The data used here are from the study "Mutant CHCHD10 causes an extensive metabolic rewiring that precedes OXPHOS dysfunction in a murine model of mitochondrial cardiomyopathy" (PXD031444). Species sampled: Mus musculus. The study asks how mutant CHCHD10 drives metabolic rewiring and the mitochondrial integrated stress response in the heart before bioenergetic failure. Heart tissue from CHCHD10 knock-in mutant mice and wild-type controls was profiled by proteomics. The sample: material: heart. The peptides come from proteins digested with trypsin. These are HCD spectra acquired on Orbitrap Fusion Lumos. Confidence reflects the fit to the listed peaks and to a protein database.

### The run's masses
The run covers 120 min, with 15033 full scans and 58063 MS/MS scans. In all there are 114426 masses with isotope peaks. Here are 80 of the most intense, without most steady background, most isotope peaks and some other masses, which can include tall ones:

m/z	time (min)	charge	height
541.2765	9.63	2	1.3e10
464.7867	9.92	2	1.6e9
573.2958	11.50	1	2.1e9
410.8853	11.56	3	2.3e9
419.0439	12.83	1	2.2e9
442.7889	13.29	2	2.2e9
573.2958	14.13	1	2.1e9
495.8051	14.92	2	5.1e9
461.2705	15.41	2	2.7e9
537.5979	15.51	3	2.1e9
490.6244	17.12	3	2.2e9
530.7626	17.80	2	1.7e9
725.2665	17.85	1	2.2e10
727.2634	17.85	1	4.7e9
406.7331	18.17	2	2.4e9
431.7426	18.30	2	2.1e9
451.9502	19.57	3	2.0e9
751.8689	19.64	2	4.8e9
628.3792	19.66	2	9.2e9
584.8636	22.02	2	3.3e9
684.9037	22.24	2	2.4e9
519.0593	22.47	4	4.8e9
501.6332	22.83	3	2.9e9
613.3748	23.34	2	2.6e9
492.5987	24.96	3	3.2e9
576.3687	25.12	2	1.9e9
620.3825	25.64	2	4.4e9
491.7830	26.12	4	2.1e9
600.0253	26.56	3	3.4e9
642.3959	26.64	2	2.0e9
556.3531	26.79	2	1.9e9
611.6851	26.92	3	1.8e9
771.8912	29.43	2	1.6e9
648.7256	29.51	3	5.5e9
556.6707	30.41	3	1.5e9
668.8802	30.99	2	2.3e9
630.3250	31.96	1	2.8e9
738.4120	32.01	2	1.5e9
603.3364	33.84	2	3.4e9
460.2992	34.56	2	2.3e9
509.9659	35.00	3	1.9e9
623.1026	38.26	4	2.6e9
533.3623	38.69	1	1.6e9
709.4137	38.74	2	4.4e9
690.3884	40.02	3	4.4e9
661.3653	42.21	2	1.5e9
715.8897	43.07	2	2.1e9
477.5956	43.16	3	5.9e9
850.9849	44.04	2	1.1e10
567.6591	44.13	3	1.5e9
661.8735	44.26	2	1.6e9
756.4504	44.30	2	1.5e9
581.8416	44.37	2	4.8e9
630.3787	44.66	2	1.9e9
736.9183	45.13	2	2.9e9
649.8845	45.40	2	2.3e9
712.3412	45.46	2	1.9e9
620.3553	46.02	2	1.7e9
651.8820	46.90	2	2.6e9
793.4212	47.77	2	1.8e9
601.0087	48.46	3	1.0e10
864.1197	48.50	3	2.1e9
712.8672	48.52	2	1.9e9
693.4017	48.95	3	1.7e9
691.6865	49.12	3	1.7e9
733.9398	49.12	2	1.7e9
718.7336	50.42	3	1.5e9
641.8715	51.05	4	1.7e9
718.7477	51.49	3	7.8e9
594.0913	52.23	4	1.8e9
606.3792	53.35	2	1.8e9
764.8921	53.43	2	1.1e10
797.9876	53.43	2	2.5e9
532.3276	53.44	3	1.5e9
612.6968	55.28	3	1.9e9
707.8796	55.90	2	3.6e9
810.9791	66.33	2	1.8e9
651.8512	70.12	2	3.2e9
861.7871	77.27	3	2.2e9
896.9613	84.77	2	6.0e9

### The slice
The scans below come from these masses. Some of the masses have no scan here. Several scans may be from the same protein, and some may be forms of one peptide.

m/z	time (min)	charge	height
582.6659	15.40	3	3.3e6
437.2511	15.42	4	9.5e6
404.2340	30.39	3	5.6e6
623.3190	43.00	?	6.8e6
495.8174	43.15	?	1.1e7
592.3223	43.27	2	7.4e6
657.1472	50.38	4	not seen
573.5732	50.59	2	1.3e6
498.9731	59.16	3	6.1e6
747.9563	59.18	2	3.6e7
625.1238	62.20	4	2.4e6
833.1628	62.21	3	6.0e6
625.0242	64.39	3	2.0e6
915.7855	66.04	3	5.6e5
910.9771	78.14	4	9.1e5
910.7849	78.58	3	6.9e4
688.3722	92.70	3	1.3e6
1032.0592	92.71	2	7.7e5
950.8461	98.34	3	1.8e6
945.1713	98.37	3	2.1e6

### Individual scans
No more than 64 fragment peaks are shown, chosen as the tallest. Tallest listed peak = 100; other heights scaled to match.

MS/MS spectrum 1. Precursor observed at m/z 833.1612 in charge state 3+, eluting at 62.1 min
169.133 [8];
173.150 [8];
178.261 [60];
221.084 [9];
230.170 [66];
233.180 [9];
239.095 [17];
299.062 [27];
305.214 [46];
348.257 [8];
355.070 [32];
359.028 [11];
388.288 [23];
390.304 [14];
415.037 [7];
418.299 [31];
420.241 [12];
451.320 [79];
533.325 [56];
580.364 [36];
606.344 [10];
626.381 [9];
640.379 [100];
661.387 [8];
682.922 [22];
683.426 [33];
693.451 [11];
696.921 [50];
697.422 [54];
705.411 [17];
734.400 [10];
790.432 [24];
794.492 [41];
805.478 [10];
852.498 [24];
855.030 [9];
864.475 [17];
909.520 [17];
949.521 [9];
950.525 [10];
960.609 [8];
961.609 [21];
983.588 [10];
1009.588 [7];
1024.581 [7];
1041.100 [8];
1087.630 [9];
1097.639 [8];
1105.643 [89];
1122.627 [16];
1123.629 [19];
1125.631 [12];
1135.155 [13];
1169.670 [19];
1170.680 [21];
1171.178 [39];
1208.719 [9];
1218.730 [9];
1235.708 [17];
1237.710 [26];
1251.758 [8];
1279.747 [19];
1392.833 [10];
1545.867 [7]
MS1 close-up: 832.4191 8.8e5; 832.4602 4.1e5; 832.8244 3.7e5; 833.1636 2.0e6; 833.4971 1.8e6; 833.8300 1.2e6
Assigned peaks:
- 451.320: y1 +K[+304.2071]
- 580.364: y2 +E
- 693.451: y3 +L
- 794.492: y4 +T
- 909.520: y5 +D
- 1105.643: y7 +PV
- 1218.730: y8 +I
- 418.299: b1 +[+304.2071]-I
- 533.325: b2 +D
- 661.387: b3 +Q
- 790.432: b4 +E
- 1279.747: b6 +GK[+304.2071]
- 640.379: b6++
- 1392.833: b7 +I
- 696.921: b7++
- 852.498: b10++ +PVD
- 1087.630: y7-H2O
- 390.304: a1
- 1251.758: a6
- 305.214: whole tag
- 697.422: b7++ isotope
Shortlist: {"[+304.2071]-IDQEGK[+304.2071]IPVDTLEK[+304.2071]": "99%"}
From: Complex I assembly factor ACAD9, mitochondrial (Acad9, Q8JZN5)

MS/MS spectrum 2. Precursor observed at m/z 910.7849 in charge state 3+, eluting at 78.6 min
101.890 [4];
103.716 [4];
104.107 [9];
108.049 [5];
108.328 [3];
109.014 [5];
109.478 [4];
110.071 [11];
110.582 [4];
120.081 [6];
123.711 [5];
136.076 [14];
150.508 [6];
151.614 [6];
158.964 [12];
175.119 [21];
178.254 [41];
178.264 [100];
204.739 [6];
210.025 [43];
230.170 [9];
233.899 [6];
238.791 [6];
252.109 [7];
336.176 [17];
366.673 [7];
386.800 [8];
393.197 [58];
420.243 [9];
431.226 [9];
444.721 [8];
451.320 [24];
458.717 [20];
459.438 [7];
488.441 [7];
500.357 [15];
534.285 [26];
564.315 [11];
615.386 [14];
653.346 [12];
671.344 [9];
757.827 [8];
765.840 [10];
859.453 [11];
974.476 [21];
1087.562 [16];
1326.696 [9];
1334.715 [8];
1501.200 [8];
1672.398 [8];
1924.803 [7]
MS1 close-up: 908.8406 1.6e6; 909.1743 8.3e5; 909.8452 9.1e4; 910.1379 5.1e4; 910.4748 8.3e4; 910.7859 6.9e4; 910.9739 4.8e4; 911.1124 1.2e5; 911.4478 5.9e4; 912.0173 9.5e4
Assigned peaks:
- 175.119: y1 +R
- 500.357: y4 +ILV
- 615.386: y5 +D
- 859.453: y7 +ED
- 974.476: y8 +D
- 1087.562: y9 +I
- 420.243: b1 +[+304.2071]-N[+0.9840]
- 534.285: b2 +N
- 671.344: b3 +H
- 336.176: b3++
- 393.197: b4++ +N
- 458.717: b5++ +M
- 765.840: b10++
- 110.071: H immonium
Shortlist: {"[+304.2071]-N[+0.9840]NHNMLQEEDLIDEDDILVR": "85%"}
From: Complement C4-B (C4b, P01029)

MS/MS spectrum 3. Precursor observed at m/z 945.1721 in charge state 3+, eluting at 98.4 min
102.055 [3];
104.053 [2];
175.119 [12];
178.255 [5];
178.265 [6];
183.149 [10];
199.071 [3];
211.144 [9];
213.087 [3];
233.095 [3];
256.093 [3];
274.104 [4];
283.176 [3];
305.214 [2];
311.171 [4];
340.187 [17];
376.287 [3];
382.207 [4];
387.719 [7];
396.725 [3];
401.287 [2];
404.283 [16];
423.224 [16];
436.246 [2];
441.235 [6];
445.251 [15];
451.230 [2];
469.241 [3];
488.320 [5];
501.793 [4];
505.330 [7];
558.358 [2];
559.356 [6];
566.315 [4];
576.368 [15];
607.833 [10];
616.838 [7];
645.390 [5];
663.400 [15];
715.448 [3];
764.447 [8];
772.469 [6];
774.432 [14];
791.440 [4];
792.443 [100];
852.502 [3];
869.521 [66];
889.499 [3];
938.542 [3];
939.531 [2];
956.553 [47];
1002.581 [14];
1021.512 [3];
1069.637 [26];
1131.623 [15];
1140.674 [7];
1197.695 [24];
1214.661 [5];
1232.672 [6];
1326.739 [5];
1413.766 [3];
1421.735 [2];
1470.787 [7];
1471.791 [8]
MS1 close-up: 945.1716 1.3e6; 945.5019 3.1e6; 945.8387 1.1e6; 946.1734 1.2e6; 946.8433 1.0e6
Assigned peaks:
- 175.119: y1 +R
- 401.287: y3 +LL
- 488.320: y4 +S
- 559.356: y5 +A
- 715.448: y7 +GV
- 772.469: y8 +G
- 869.521: y9 +P
- 956.553: y10 +S
- 1069.637: y11 +L
- 1140.674: y12 +A
- 1197.695: y13 +G
- 1326.739: y14 +E
- 1413.766: y15 +S
- 1470.787: y16 +G
- 404.283: b1 +[+304.2071]-V
- 505.330: b2 +T
- 576.368: b3 +A
- 663.400: b4 +S
- 792.443: b5 +E
- 889.499: b6 +P
- 1002.581: b7 +L
- 1131.623: b8 +E
- 1232.672: b9 +T
- 852.502: y9-NH3
- 938.542: y10-H2O
- 939.531: y10-NH3
- 558.358: b3-H2O
- 645.390: b4-H2O
- 774.432: b5-H2O
- 1214.661: b9-H2O
- 376.287: a1
- 764.447: a5
- 183.149: int. PL-CO
- 211.144: int. PL
- 233.095: int. TM
- 256.093: int. GSE-H2O
- 274.104: int. GSE
- 311.171: int. PGGV
- 340.187: int. EPL
- 382.207: int. PGGVA
- 441.235: int. PLET
- 469.241: int. PGGVAS
- 102.055: E immonium
- 104.053: M immonium
- 305.214: whole tag
- 1471.791: y16 isotope
Shortlist: {"[+304.2071]-VTASEPLETMGSEGALSPGGVASLLR": "99%"}
From: Complement C4-B (C4b, P01029)

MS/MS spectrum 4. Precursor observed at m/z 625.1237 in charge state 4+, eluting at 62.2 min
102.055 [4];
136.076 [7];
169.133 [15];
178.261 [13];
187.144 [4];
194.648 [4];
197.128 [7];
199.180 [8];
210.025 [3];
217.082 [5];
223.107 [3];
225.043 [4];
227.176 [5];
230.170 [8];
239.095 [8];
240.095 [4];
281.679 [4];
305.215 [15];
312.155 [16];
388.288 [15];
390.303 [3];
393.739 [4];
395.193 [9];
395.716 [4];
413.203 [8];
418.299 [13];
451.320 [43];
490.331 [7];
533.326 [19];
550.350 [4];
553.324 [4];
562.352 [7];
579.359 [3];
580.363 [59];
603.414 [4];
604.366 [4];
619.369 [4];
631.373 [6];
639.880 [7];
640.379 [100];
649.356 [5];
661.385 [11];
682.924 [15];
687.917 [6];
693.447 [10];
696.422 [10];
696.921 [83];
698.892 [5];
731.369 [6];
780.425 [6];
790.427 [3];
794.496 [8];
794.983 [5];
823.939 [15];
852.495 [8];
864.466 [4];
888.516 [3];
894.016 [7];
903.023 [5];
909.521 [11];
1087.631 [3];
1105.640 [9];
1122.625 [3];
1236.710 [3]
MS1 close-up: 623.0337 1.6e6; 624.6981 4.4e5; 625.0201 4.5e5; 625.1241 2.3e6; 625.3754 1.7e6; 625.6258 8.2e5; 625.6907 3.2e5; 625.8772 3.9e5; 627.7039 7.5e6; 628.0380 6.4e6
Same neutral mass as scan 1, in a different charge state and at about the same time. Recurring here: scan 1's b7++, b10++, y1, y2, y3, y4, y5 and y7.
Assigned peaks:
- 451.320: y1 +K[+304.2071]
- 580.363: y2 +E
- 693.447: y3 +L
- 794.496: y4 +T
- 909.521: y5 +D
- 1105.640: y7 +PV
- 553.324: y7++
- 418.299: b1 +[+304.2071]-I
- 533.326: b2 +D
- 661.385: b3 +Q
- 790.427: b4 +E
- 640.379: b6++ +GK[+304.2071]
- 696.921: b7++ +I
- 794.983: b9++ +PV
- 852.495: b10++ +D
- 903.023: b11++ +T
- 562.352: y2-H2O
- 281.679: y2-H2O++
- 1087.631: y7-H2O
- 631.373: b6-H2O++
- 687.917: b7-H2O++
- 894.016: b11-H2O++
- 390.303: a1
- 169.133: int. PV-CO
- 197.128: int. PV
- 217.082: int. DT
- 312.155: int. PVD
- 413.203: int. PVDT
- 490.331: int. GK[+304.2071]
- 603.414: int. GK[+304.2071]I
- 102.055: E immonium
- 305.215: whole tag
Shortlist: {"[+304.2071]-IDQEGK[+304.2071]IPVDTLEK[+304.2071]": "99%"}
From: Complex I assembly factor ACAD9, mitochondrial (Acad9, Q8JZN5)

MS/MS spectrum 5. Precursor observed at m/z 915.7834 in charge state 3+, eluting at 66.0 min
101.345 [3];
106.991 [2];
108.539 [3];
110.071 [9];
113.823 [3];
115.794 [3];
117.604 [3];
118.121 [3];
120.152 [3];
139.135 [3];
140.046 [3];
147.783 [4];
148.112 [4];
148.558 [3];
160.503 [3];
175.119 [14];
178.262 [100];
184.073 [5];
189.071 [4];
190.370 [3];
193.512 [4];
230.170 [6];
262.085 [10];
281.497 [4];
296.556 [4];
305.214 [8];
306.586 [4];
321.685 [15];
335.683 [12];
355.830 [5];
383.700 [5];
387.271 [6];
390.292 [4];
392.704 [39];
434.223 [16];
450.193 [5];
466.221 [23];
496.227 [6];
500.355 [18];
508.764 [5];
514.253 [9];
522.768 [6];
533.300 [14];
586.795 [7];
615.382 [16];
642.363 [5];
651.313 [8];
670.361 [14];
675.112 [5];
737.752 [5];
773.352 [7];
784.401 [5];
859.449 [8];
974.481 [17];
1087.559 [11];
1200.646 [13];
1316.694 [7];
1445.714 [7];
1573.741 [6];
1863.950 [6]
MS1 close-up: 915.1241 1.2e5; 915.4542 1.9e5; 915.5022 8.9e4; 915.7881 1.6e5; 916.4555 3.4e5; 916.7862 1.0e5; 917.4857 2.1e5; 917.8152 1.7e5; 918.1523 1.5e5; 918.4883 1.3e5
Compared with scan 2, this peptide measures about 15.00 Da heavier. Shared peaks include that scan's y1, y4, y5, y7, y8 and y9. Moved by the same mass, divided by the ion's charge: that scan's b5++ to 466.221, b10++ to 773.352.
Assigned peaks:
- 175.119: y1 +R
- 387.271: y3 +LV
- 500.355: y4 +I
- 615.382: y5 +D
- 859.449: y7 +ED
- 974.481: y8 +D
- 1087.559: y9 +I
- 1200.646: y10 +L
- 1573.741: y13 +EED
- 533.300: b2 +[+304.2071]-NN
- 670.361: b3 +H
- 335.683: b3++
- 784.401: b4 +N
- 392.704: b4++
- 466.221: b5++ +M[+15.9949]
- 522.768: b6++ +L
- 586.795: b7++ +Q
- 651.313: b8++ +E
- 773.352: b10++ +ED
- 383.700: b4-H2O++
- 514.253: b6-NH3++
- 642.363: a3
- 262.085: int. NM[+15.9949]
- 110.071: H immonium
- 305.214: whole tag
Shortlist: {"[+304.2071]-NNHNM[+15.9949]LQEEDLIDEDDILVR": "99%"}
From: Complement C4-B (C4b, P01029)

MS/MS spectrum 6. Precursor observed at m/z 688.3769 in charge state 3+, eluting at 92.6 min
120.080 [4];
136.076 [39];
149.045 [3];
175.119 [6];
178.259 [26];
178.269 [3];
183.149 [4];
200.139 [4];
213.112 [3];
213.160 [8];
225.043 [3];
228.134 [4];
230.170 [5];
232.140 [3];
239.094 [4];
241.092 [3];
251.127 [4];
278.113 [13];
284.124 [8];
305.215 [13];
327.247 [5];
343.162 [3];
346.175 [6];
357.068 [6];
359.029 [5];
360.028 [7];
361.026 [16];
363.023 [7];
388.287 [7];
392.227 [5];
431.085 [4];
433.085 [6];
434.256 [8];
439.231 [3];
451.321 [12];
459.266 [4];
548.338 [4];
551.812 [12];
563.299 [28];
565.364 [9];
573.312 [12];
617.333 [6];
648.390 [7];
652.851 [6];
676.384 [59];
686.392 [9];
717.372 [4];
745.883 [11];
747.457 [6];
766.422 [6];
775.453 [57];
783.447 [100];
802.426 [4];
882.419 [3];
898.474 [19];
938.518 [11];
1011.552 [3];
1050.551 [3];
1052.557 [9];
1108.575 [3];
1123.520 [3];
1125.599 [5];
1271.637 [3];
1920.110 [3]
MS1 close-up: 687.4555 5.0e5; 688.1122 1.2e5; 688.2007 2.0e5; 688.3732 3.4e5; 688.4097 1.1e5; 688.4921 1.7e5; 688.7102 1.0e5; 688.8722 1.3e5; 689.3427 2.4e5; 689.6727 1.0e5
Assigned peaks:
- 175.119: y1 +R
- 232.140: y2 +G
- 459.266: y4 +NL
- 573.312: y5 +N
- 686.392: y6 +L
- 783.447: y7 +P
- 392.227: y7++
- 898.474: y8 +D
- 1011.552: y9 +L
- 1125.599: y10 +N
- 434.256: b1 +[+304.2071]-E
- 563.299: b2 +E
- 676.384: b3 +L
- 775.453: b4 +V
- 938.518: b5 +Y
- 1052.557: b6 +N
- 766.422: y7-NH3
- 1108.575: y10-NH3
- 1271.637: y11-NH3
- 648.390: a3
- 747.457: a4
- 200.139: int. NL-CO
- 213.160: int. LV
- 228.134: int. NL
- 278.113: int. YN
- 343.162: int. NLD
- 439.231: int. PLNN
- 136.076: Y immonium
- 305.215: whole tag
Shortlist: {"[+304.2071]-EELVYNLDPLNNLGR": "99%"}
From: Complement C4-B (C4b, P01029)

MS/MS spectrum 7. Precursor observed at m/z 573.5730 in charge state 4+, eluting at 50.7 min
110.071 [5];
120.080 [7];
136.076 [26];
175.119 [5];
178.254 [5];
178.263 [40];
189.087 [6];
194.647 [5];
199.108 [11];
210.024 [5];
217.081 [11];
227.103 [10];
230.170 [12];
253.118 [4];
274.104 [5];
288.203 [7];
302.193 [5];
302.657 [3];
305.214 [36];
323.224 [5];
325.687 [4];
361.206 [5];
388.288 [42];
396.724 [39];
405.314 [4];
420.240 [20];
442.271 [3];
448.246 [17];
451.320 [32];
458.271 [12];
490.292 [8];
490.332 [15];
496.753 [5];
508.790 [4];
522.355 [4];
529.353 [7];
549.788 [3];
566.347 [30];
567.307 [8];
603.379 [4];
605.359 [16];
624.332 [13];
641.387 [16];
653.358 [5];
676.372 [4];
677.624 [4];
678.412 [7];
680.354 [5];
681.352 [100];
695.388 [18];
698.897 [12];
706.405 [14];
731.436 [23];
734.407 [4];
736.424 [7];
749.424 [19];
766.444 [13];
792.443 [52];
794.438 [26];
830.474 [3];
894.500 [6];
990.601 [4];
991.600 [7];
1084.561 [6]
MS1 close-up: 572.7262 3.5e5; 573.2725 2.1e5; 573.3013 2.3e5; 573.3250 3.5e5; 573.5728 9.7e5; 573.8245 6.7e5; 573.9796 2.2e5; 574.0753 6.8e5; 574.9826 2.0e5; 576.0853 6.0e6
Assigned peaks:
- 451.320: y1 +K[+304.2071]
- 566.347: y2 +D
- 695.388: y3 +E
- 792.443: y4 +P
- 396.724: y4++
- 641.387: y6++ +GK[+304.2071]
- 698.897: y7++ +N[+0.9840]
- 749.424: y8++ +T
- 420.240: b1 +[+304.2071]-D
- 567.307: b2 +F
- 624.332: b3 +G
- 681.352: b4 +G
- 794.438: b5 +I
- 653.358: a4
- 766.444: a5
- 189.087: int. TN[+0.9840]-CO
- 199.108: int. PE-CO
- 217.081: int. TN[+0.9840]
- 227.103: int. PE
- 274.104: int. TN[+0.9840]G
- 490.332: int. GK[+304.2071]
- 605.359: int. N[+0.9840]GK[+304.2071]
- 706.405: int. TN[+0.9840]GK[+304.2071]
- 120.080: F immonium
- 305.214: whole tag
Shortlist: {"[+304.2071]-DFGGITN[+0.9840]GK[+304.2071]PEDK[+304.2071]": "90%"}
From: Complex I assembly factor ACAD9, mitochondrial (Acad9, Q8JZN5)

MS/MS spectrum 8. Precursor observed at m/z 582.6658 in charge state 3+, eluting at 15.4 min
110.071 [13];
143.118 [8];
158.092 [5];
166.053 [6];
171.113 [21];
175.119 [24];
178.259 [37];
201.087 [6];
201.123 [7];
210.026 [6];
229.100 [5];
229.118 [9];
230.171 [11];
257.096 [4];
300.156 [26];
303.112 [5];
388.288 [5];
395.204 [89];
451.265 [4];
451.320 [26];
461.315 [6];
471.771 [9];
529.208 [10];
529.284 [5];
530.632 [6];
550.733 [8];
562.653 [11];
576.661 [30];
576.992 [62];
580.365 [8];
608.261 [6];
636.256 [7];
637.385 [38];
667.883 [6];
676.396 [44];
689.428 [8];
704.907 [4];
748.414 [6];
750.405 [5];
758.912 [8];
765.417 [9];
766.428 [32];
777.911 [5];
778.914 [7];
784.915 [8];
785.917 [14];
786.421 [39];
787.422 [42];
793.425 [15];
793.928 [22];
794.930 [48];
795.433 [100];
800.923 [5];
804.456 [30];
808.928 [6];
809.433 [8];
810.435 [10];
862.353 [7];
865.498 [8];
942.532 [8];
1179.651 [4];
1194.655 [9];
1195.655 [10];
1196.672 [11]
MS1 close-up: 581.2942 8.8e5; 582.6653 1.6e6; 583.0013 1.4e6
Assigned peaks:
- 175.119: y1 +R
- 395.204: y3 +GY
- 942.532: y5 +K[+304.2071]D
- 471.771: y5++
- 529.284: y6++ +D
- 461.315: b1 +[+304.2071]-R
- 689.428: b3 +VE
- 804.456: b4 +D
- 676.396: b6++ +K[+304.2071]D
- 704.907: b7++ +G
- 158.092: y1-NH3
- 787.422: b4-NH3
- 667.883: b6-NH3++
- 576.661: precursor-H2O+++
- 576.992: precursor-NH3+++
Shortlist: {"[+304.2071]-RVEDK[+304.2071]DGYR": "99%"}
From: Complement C4-B (C4b, P01029) (or a close relative)

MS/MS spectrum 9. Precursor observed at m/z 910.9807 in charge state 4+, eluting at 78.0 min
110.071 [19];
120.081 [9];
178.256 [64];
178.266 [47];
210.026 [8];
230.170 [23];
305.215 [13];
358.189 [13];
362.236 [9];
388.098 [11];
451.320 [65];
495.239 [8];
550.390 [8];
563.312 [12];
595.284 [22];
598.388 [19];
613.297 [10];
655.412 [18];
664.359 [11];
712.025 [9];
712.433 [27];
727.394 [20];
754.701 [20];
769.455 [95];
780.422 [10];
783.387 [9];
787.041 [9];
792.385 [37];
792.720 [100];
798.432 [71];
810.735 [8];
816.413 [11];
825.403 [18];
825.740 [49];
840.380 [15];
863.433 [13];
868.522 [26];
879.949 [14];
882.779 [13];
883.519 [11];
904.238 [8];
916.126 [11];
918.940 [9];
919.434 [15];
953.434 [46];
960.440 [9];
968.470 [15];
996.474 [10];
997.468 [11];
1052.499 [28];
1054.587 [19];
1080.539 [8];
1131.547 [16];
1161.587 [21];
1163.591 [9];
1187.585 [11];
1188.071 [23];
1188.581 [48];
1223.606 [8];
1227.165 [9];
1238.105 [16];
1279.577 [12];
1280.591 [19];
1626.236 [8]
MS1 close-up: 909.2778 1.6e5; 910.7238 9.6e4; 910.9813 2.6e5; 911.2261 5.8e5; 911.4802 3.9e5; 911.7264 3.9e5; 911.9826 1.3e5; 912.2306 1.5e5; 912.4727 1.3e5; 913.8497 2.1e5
Assigned peaks:
- 451.320: y1 +K[+304.2071]
- 598.388: y2 +F
- 655.412: y3 +G
- 712.433: y4 +G
- 769.455: y5 +G
- 868.522: y6 +V
- 1054.587: y8 +GE
- 362.236: b1 +[+304.2071]-G
- 563.312: b3 +SN
- 664.359: b4 +T
- 953.434: b6 +C[+57.0215]E
- 1052.499: b7 +V
- 595.284: b8++ +H
- 918.940: b13++
- 968.470: b14++ +V
- 1188.071: b18++
- 792.385: b18+++
- 825.403: b19+++ +V
- 110.071: H immonium
- 120.081: F immonium
- 305.215: whole tag
- 792.720: b18+++ isotope
- 825.740: b19+++ isotope
- 919.434: b13++ isotope
- 1188.581: b18++ isotope
Shortlist: {"[+304.2071]-GSNTC[+57.0215]EVHFENTRVPVENVLGEVGGGFK[+304.2071]": "90%"}
From: Complex I assembly factor ACAD9, mitochondrial (Acad9, Q8JZN5)

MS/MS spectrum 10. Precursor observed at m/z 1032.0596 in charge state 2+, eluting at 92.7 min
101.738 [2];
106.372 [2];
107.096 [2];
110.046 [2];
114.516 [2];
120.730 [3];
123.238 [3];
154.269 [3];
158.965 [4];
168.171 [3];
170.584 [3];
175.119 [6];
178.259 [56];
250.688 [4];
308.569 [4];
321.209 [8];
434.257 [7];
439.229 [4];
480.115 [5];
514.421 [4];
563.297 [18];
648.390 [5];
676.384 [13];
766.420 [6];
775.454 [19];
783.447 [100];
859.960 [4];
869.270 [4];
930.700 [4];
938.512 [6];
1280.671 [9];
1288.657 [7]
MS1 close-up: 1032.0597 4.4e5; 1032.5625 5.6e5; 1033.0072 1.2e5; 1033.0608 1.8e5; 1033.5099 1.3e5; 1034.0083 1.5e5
The same neutral mass as scan 6, in a different charge state and at about the same time. Shared peaks include scan 6's b1, b2, b3, b4, b5, y1 and y7.
Assigned peaks:
- 175.119: y1 +R
- 783.447: y7
- 1288.657: y11
- 434.257: b1 +[+304.2071]-E
- 563.297: b2 +E
- 676.384: b3 +L
- 775.454: b4 +V
- 938.512: b5 +Y
- 1280.671: b8 +NLD
- 766.420: y7-NH3
- 648.390: a3
- 439.229: int. PLNN
Shortlist: {"[+304.2071]-EELVYNLDPLNNLGR": "99%"}
From: Complement C4-B (C4b, P01029)

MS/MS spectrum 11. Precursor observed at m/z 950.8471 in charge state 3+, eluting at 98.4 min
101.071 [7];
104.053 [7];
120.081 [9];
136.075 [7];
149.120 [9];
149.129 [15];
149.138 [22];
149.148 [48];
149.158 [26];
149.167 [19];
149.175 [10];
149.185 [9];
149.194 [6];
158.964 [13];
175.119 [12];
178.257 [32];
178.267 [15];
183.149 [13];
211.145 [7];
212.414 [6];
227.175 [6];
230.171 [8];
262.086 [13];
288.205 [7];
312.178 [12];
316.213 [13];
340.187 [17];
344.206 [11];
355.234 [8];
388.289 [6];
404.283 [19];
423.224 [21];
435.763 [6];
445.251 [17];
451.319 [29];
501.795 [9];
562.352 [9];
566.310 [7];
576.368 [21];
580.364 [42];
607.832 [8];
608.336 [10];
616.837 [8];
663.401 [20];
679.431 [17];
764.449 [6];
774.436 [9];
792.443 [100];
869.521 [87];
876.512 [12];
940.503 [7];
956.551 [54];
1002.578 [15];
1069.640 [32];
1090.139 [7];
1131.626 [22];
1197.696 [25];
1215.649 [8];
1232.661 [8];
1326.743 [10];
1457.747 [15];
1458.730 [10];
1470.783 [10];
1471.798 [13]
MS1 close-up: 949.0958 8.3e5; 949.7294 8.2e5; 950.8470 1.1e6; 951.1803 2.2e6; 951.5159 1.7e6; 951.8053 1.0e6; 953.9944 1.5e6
Assigned peaks:
- 175.119: y1 +R
- 288.205: y2 +L
- 869.521: y9
- 956.551: y10 +S
- 1069.640: y11 +L
- 1197.696: y13 +GA
- 1326.743: y14 +E
- 1470.783: y16 +GS
- 404.283: b1 +[+304.2071]-V
- 576.368: b3 +TA
- 663.401: b4 +S
- 792.443: b5 +E
- 1002.578: b7 +PL
- 1131.626: b8 +E
- 1232.661: b9 +T
- 774.436: b5-H2O
- 764.449: a5
- 183.149: int. PL-CO
- 211.145: int. PL
- 227.175: int. LL
- 340.187: int. EPL
- 104.053: M immonium
- 1471.798: y16 isotope
Shortlist: {"[+304.2071]-VTASEPLETM[+15.9949]GSEGALSPGGVASLLR picked at isotope +1": "90%"}
From: Complement C4-B (C4b, P01029)

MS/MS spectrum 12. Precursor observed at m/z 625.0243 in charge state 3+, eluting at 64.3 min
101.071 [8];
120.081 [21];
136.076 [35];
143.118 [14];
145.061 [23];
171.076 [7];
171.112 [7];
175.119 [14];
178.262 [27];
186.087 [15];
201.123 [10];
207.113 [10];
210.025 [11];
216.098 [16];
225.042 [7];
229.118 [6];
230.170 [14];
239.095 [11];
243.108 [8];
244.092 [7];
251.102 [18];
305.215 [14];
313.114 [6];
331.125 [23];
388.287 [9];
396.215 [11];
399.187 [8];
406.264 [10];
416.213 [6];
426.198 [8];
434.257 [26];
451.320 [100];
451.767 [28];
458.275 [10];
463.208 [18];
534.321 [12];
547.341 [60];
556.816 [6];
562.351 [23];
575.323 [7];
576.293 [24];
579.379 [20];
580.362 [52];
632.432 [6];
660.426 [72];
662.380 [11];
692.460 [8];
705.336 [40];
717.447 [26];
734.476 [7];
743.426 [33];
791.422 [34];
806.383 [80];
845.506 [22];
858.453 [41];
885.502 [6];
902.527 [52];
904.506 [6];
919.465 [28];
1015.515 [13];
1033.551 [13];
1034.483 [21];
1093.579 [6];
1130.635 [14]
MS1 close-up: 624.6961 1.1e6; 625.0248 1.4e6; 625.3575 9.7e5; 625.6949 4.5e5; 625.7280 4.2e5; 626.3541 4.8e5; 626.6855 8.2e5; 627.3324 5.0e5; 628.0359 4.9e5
Assigned peaks:
- 451.320: y1 +K[+304.2071]
- 580.362: y2 +E
- 743.426: y3 +Y
- 858.453: y4 +D
- 434.257: b1 +[+304.2071]-E
- 547.341: b2 +L
- 660.426: b3 +L
- 717.447: b4 +G
- 845.506: b5 +Q
- 902.527: b6 +G
- 1130.635: b8 +ID
- 562.351: y2-H2O
- 885.502: b6-NH3
- 406.264: a1
- 632.432: a3
- 143.118: int. LG-CO
- 171.112: int. LG
- 186.087: int. GQ
- 201.123: int. ID-CO
- 229.118: int. ID
- 243.108: int. GQG
- 101.071: Q immonium
- 136.076: Y immonium
- 305.215: whole tag
Shortlist: {"[+304.2071]-ELLGQGIDYEK[+304.2071]": "99%"}
From: COMM domain-containing protein 4 (Commd4, Q9CQ02)

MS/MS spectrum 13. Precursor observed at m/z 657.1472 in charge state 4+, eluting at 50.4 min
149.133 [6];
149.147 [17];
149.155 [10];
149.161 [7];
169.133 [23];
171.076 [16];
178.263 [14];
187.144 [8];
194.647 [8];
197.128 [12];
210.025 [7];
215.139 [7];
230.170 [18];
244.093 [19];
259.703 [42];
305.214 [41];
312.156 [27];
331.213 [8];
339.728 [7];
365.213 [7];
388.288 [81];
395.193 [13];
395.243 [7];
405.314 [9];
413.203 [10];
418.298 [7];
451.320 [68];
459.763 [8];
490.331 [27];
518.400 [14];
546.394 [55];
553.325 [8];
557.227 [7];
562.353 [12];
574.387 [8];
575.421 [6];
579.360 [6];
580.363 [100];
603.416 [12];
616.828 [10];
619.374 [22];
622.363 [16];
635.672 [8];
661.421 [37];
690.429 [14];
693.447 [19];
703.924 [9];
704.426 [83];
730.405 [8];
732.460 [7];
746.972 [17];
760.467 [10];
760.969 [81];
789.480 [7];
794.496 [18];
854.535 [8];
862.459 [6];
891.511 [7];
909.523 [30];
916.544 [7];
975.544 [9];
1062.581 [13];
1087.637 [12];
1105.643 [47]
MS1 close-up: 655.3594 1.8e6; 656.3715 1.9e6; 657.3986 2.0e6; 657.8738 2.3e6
Against scan 4, this peptide measures about 128.09 Da heavier. The peaks in common include scan 4's y1, y2, y3, y4, y5, y7 and y7++. Moved by the same mass, divided by the ion's charge: that scan's b1 to 546.394 (b2 here), b2 to 661.421 (b3 here), b3 to 789.480 (b4 here), b6++ to 704.426 (b7++ here), b7++ to 760.969 (b8++ here).
Assigned peaks:
- 451.320: y1 +K[+304.2071]
- 580.363: y2 +E
- 693.447: y3 +L
- 794.496: y4 +T
- 909.523: y5 +D
- 1105.643: y7 +PV
- 553.325: y7++
- 854.535: y10++ +GK[+304.2071]I
- 546.394: b2 +K[+304.2071]I
- 661.421: b3 +D
- 331.213: b3++
- 789.480: b4 +Q
- 395.243: b4++
- 459.763: b5++ +E
- 975.544: b6 +G
- 704.426: b7++ +K[+304.2071]
- 760.969: b8++ +I
- 916.544: b11++ +PVD
- 562.353: y2-H2O
- 891.511: y5-H2O
- 1087.637: y7-H2O
- 405.314: a1
- 518.400: a2
- 169.133: int. PV-CO
- 187.144: int. TL-CO
- 197.128: int. PV
- 215.139: int. TL
- 244.093: int. DQ
- 312.156: int. PVD
- 413.203: int. PVDT
- 490.331: int. GK[+304.2071]
- 603.416: int. GK[+304.2071]I
- 619.374: int. EGK[+304.2071]
- 732.460: int. EGK[+304.2071]I
- 305.214: whole tag
Shortlist: {"K[+304.2071]IDQEGK[+304.2071]IPVDTLEK[+304.2071]": "85%", "[+304.2071]-KIDQEGK[+304.2071]IPVDTLEK[+304.2071]": "10%"}
From: Complex I assembly factor ACAD9, mitochondrial (Acad9, Q8JZN5)

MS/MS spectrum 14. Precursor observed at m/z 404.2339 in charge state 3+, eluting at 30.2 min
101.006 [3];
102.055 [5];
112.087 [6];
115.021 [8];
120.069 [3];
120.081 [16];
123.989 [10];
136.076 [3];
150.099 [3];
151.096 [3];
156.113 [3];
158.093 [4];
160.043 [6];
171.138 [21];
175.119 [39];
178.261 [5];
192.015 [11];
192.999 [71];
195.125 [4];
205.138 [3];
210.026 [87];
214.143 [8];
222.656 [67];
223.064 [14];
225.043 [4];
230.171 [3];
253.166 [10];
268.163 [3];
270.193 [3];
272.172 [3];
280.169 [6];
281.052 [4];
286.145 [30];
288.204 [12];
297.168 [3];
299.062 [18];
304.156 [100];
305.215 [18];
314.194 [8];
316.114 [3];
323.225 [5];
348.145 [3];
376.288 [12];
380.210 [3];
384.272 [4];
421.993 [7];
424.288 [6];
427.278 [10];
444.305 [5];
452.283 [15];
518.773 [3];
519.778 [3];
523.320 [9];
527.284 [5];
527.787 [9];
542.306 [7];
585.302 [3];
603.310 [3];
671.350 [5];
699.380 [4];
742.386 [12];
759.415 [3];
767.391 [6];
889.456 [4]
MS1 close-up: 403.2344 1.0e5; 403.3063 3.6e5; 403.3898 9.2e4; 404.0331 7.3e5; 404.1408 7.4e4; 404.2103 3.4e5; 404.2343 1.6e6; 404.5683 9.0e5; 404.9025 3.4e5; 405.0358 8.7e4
Assigned peaks:
- 175.119: y1 +R
- 444.305: y3 +LR
- 222.656: y3++
- 280.169: y4++ +D
- 759.415: y6 +AE
- 380.210: y6++
- 452.283: b1 +[+304.2071]-F
- 523.320: b2 +A
- 767.391: b4 +ED
- 158.093: y1-NH3
- 314.194: y2-NH3
- 427.278: y3-NH3
- 214.143: y3-NH3++
- 542.306: y4-NH3
- 671.350: y5-NH3
- 742.386: y6-NH3
- 424.288: a1
- 316.114: int. AED
- 102.055: E immonium
- 112.087: R-NH3 immonium
- 120.081: F immonium
- 305.215: whole tag
Shortlist: {"[+304.2071]-FAEDLRR": "98%"}
From: Complement C4-B (C4b, P01029) (or a close relative)

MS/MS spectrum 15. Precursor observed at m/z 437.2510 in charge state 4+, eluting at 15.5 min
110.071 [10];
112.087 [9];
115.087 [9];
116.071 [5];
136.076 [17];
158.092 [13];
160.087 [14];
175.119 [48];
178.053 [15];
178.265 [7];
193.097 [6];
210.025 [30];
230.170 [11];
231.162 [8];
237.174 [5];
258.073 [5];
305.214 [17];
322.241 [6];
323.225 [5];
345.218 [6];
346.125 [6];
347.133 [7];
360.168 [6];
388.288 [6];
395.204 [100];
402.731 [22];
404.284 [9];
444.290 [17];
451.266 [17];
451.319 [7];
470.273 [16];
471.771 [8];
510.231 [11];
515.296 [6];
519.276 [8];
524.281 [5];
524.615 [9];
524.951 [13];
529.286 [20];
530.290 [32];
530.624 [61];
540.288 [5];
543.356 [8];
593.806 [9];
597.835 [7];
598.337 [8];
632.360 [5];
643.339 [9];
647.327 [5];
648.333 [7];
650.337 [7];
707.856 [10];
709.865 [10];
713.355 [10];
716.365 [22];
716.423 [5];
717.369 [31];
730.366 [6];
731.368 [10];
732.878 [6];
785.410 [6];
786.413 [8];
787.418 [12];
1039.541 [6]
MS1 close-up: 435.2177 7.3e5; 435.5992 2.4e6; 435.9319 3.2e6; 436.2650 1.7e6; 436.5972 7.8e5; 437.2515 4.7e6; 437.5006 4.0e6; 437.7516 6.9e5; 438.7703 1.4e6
Same neutral mass as scan 8, in a different charge state and at about the same time. The peaks in common include scan 8's y1, y3, y5++ and y6++.
Assigned peaks:
- 175.119: y1 +R
- 395.204: y3 +GY
- 510.231: y4 +D
- 471.771: y5++ +K[+304.2071]
- 529.286: y6++ +D
- 593.806: y7++ +E
- 643.339: y8++ +V
- 231.162: b1++ +[+304.2071]-R
- 345.218: b3++ +VE
- 402.731: b4++ +D
- 451.266: b6+++ +K[+304.2071]D
- 470.273: b7+++ +G
- 158.092: y1-NH3
- 1039.541: y6-H2O
- 543.356: b2-NH3
- 112.087: R-NH3 immonium
- 136.076: Y immonium
- 305.214: whole tag
Shortlist: {"[+304.2071]-RVEDK[+304.2071]DGYR": "99%"}
From: Complement C4-B (C4b, P01029) (or a close relative)

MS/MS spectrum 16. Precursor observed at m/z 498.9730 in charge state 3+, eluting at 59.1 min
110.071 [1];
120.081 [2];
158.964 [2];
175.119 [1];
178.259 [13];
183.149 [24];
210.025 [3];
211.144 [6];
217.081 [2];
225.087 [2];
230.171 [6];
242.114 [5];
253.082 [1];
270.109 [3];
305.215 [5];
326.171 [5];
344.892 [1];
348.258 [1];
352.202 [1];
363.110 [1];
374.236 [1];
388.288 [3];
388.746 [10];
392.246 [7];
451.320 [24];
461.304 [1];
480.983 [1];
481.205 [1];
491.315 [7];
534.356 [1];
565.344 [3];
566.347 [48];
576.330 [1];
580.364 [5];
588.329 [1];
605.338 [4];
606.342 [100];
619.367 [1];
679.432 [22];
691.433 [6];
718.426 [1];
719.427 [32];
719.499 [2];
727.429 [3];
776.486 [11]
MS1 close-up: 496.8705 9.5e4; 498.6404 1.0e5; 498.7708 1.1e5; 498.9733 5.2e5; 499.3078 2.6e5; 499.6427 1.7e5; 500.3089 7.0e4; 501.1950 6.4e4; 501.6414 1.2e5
Assigned peaks:
- 451.320: y1 +K[+304.2071]
- 566.347: y2 +D
- 679.432: y3 +L
- 776.486: y4 +P
- 388.746: y4++
- 606.342: b3 +[+304.2071]-TAE
- 719.427: b4 +L
- 588.329: b3-H2O
- 691.433: a4
- 183.149: int. LP-CO
- 211.144: int. LP
- 326.171: int. PLD
- 305.215: whole tag
Shortlist: {"[+304.2071]-TAELPLDK[+304.2071]": "98%"}
From: Metal-response element-binding transcription factor 2 (Mtf2, Q02395)

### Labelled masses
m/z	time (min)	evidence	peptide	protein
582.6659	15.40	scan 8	[+304.2071]-RVEDK[+304.2071]DGYR	C4b (or a close relative)
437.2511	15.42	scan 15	[+304.2071]-RVEDK[+304.2071]DGYR	C4b (or a close relative)
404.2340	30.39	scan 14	[+304.2071]-FAEDLRR	C4b (or a close relative)
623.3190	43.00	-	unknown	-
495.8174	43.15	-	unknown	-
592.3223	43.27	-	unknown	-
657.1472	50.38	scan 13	K[+304.2071]IDQEGK[+304.2071]IPVDTLEK[+304.2071] (site uncertain)	Acad9
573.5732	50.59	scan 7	[+304.2071]-DFGGITN[+0.9840]GK[+304.2071]PEDK[+304.2071]	Acad9
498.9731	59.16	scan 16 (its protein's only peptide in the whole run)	[+304.2071]-TAELPLDK[+304.2071]	Mtf2 (rests on one peptide)
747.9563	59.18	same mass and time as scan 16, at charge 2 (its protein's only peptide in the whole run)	[+304.2071]-TAELPLDK[+304.2071]	Mtf2 (rests on one peptide)
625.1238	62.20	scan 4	[+304.2071]-IDQEGK[+304.2071]IPVDTLEK[+304.2071]	Acad9
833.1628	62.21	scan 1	[+304.2071]-IDQEGK[+304.2071]IPVDTLEK[+304.2071]	Acad9
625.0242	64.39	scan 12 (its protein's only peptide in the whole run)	[+304.2071]-ELLGQGIDYEK[+304.2071]	Commd4 (rests on one peptide)
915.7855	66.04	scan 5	[+304.2071]-NNHNM[+15.9949]LQEEDLIDEDDILVR	C4b
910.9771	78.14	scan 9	[+304.2071]-GSNTC[+57.0215]EVHFENTRVPVENVLGEVGGGFK[+304.2071]	Acad9
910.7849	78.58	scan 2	[+304.2071]-N[+0.9840]NHNMLQEEDLIDEDDILVR	C4b
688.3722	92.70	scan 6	[+304.2071]-EELVYNLDPLNNLGR	C4b
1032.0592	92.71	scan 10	[+304.2071]-EELVYNLDPLNNLGR	C4b
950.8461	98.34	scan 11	[+304.2071]-VTASEPLETM[+15.9949]GSEGALSPGGVASLLR picked at isotope +1	C4b
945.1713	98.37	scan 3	[+304.2071]-VTASEPLETMGSEGALSPGGVASLLR	C4b

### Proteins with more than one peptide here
- Scans 1, 4, 7, 9 and 13: 4 peptides of Complex I assembly factor ACAD9, mitochondrial (Acad9, Q8JZN5). These scans cover residues 90-104, 254-266 and 271-298 of its 625 residues.
- Scans 2, 3, 5, 6, 8, 10, 11, 14 and 15: 5 peptides of Complement C4-B (C4b, P01029). These scans cover residues 736-742, 754-773, 938-952, 976-1001 and 1599-1607 of its 1738 residues. 2 of the peptides could also come from a close relative.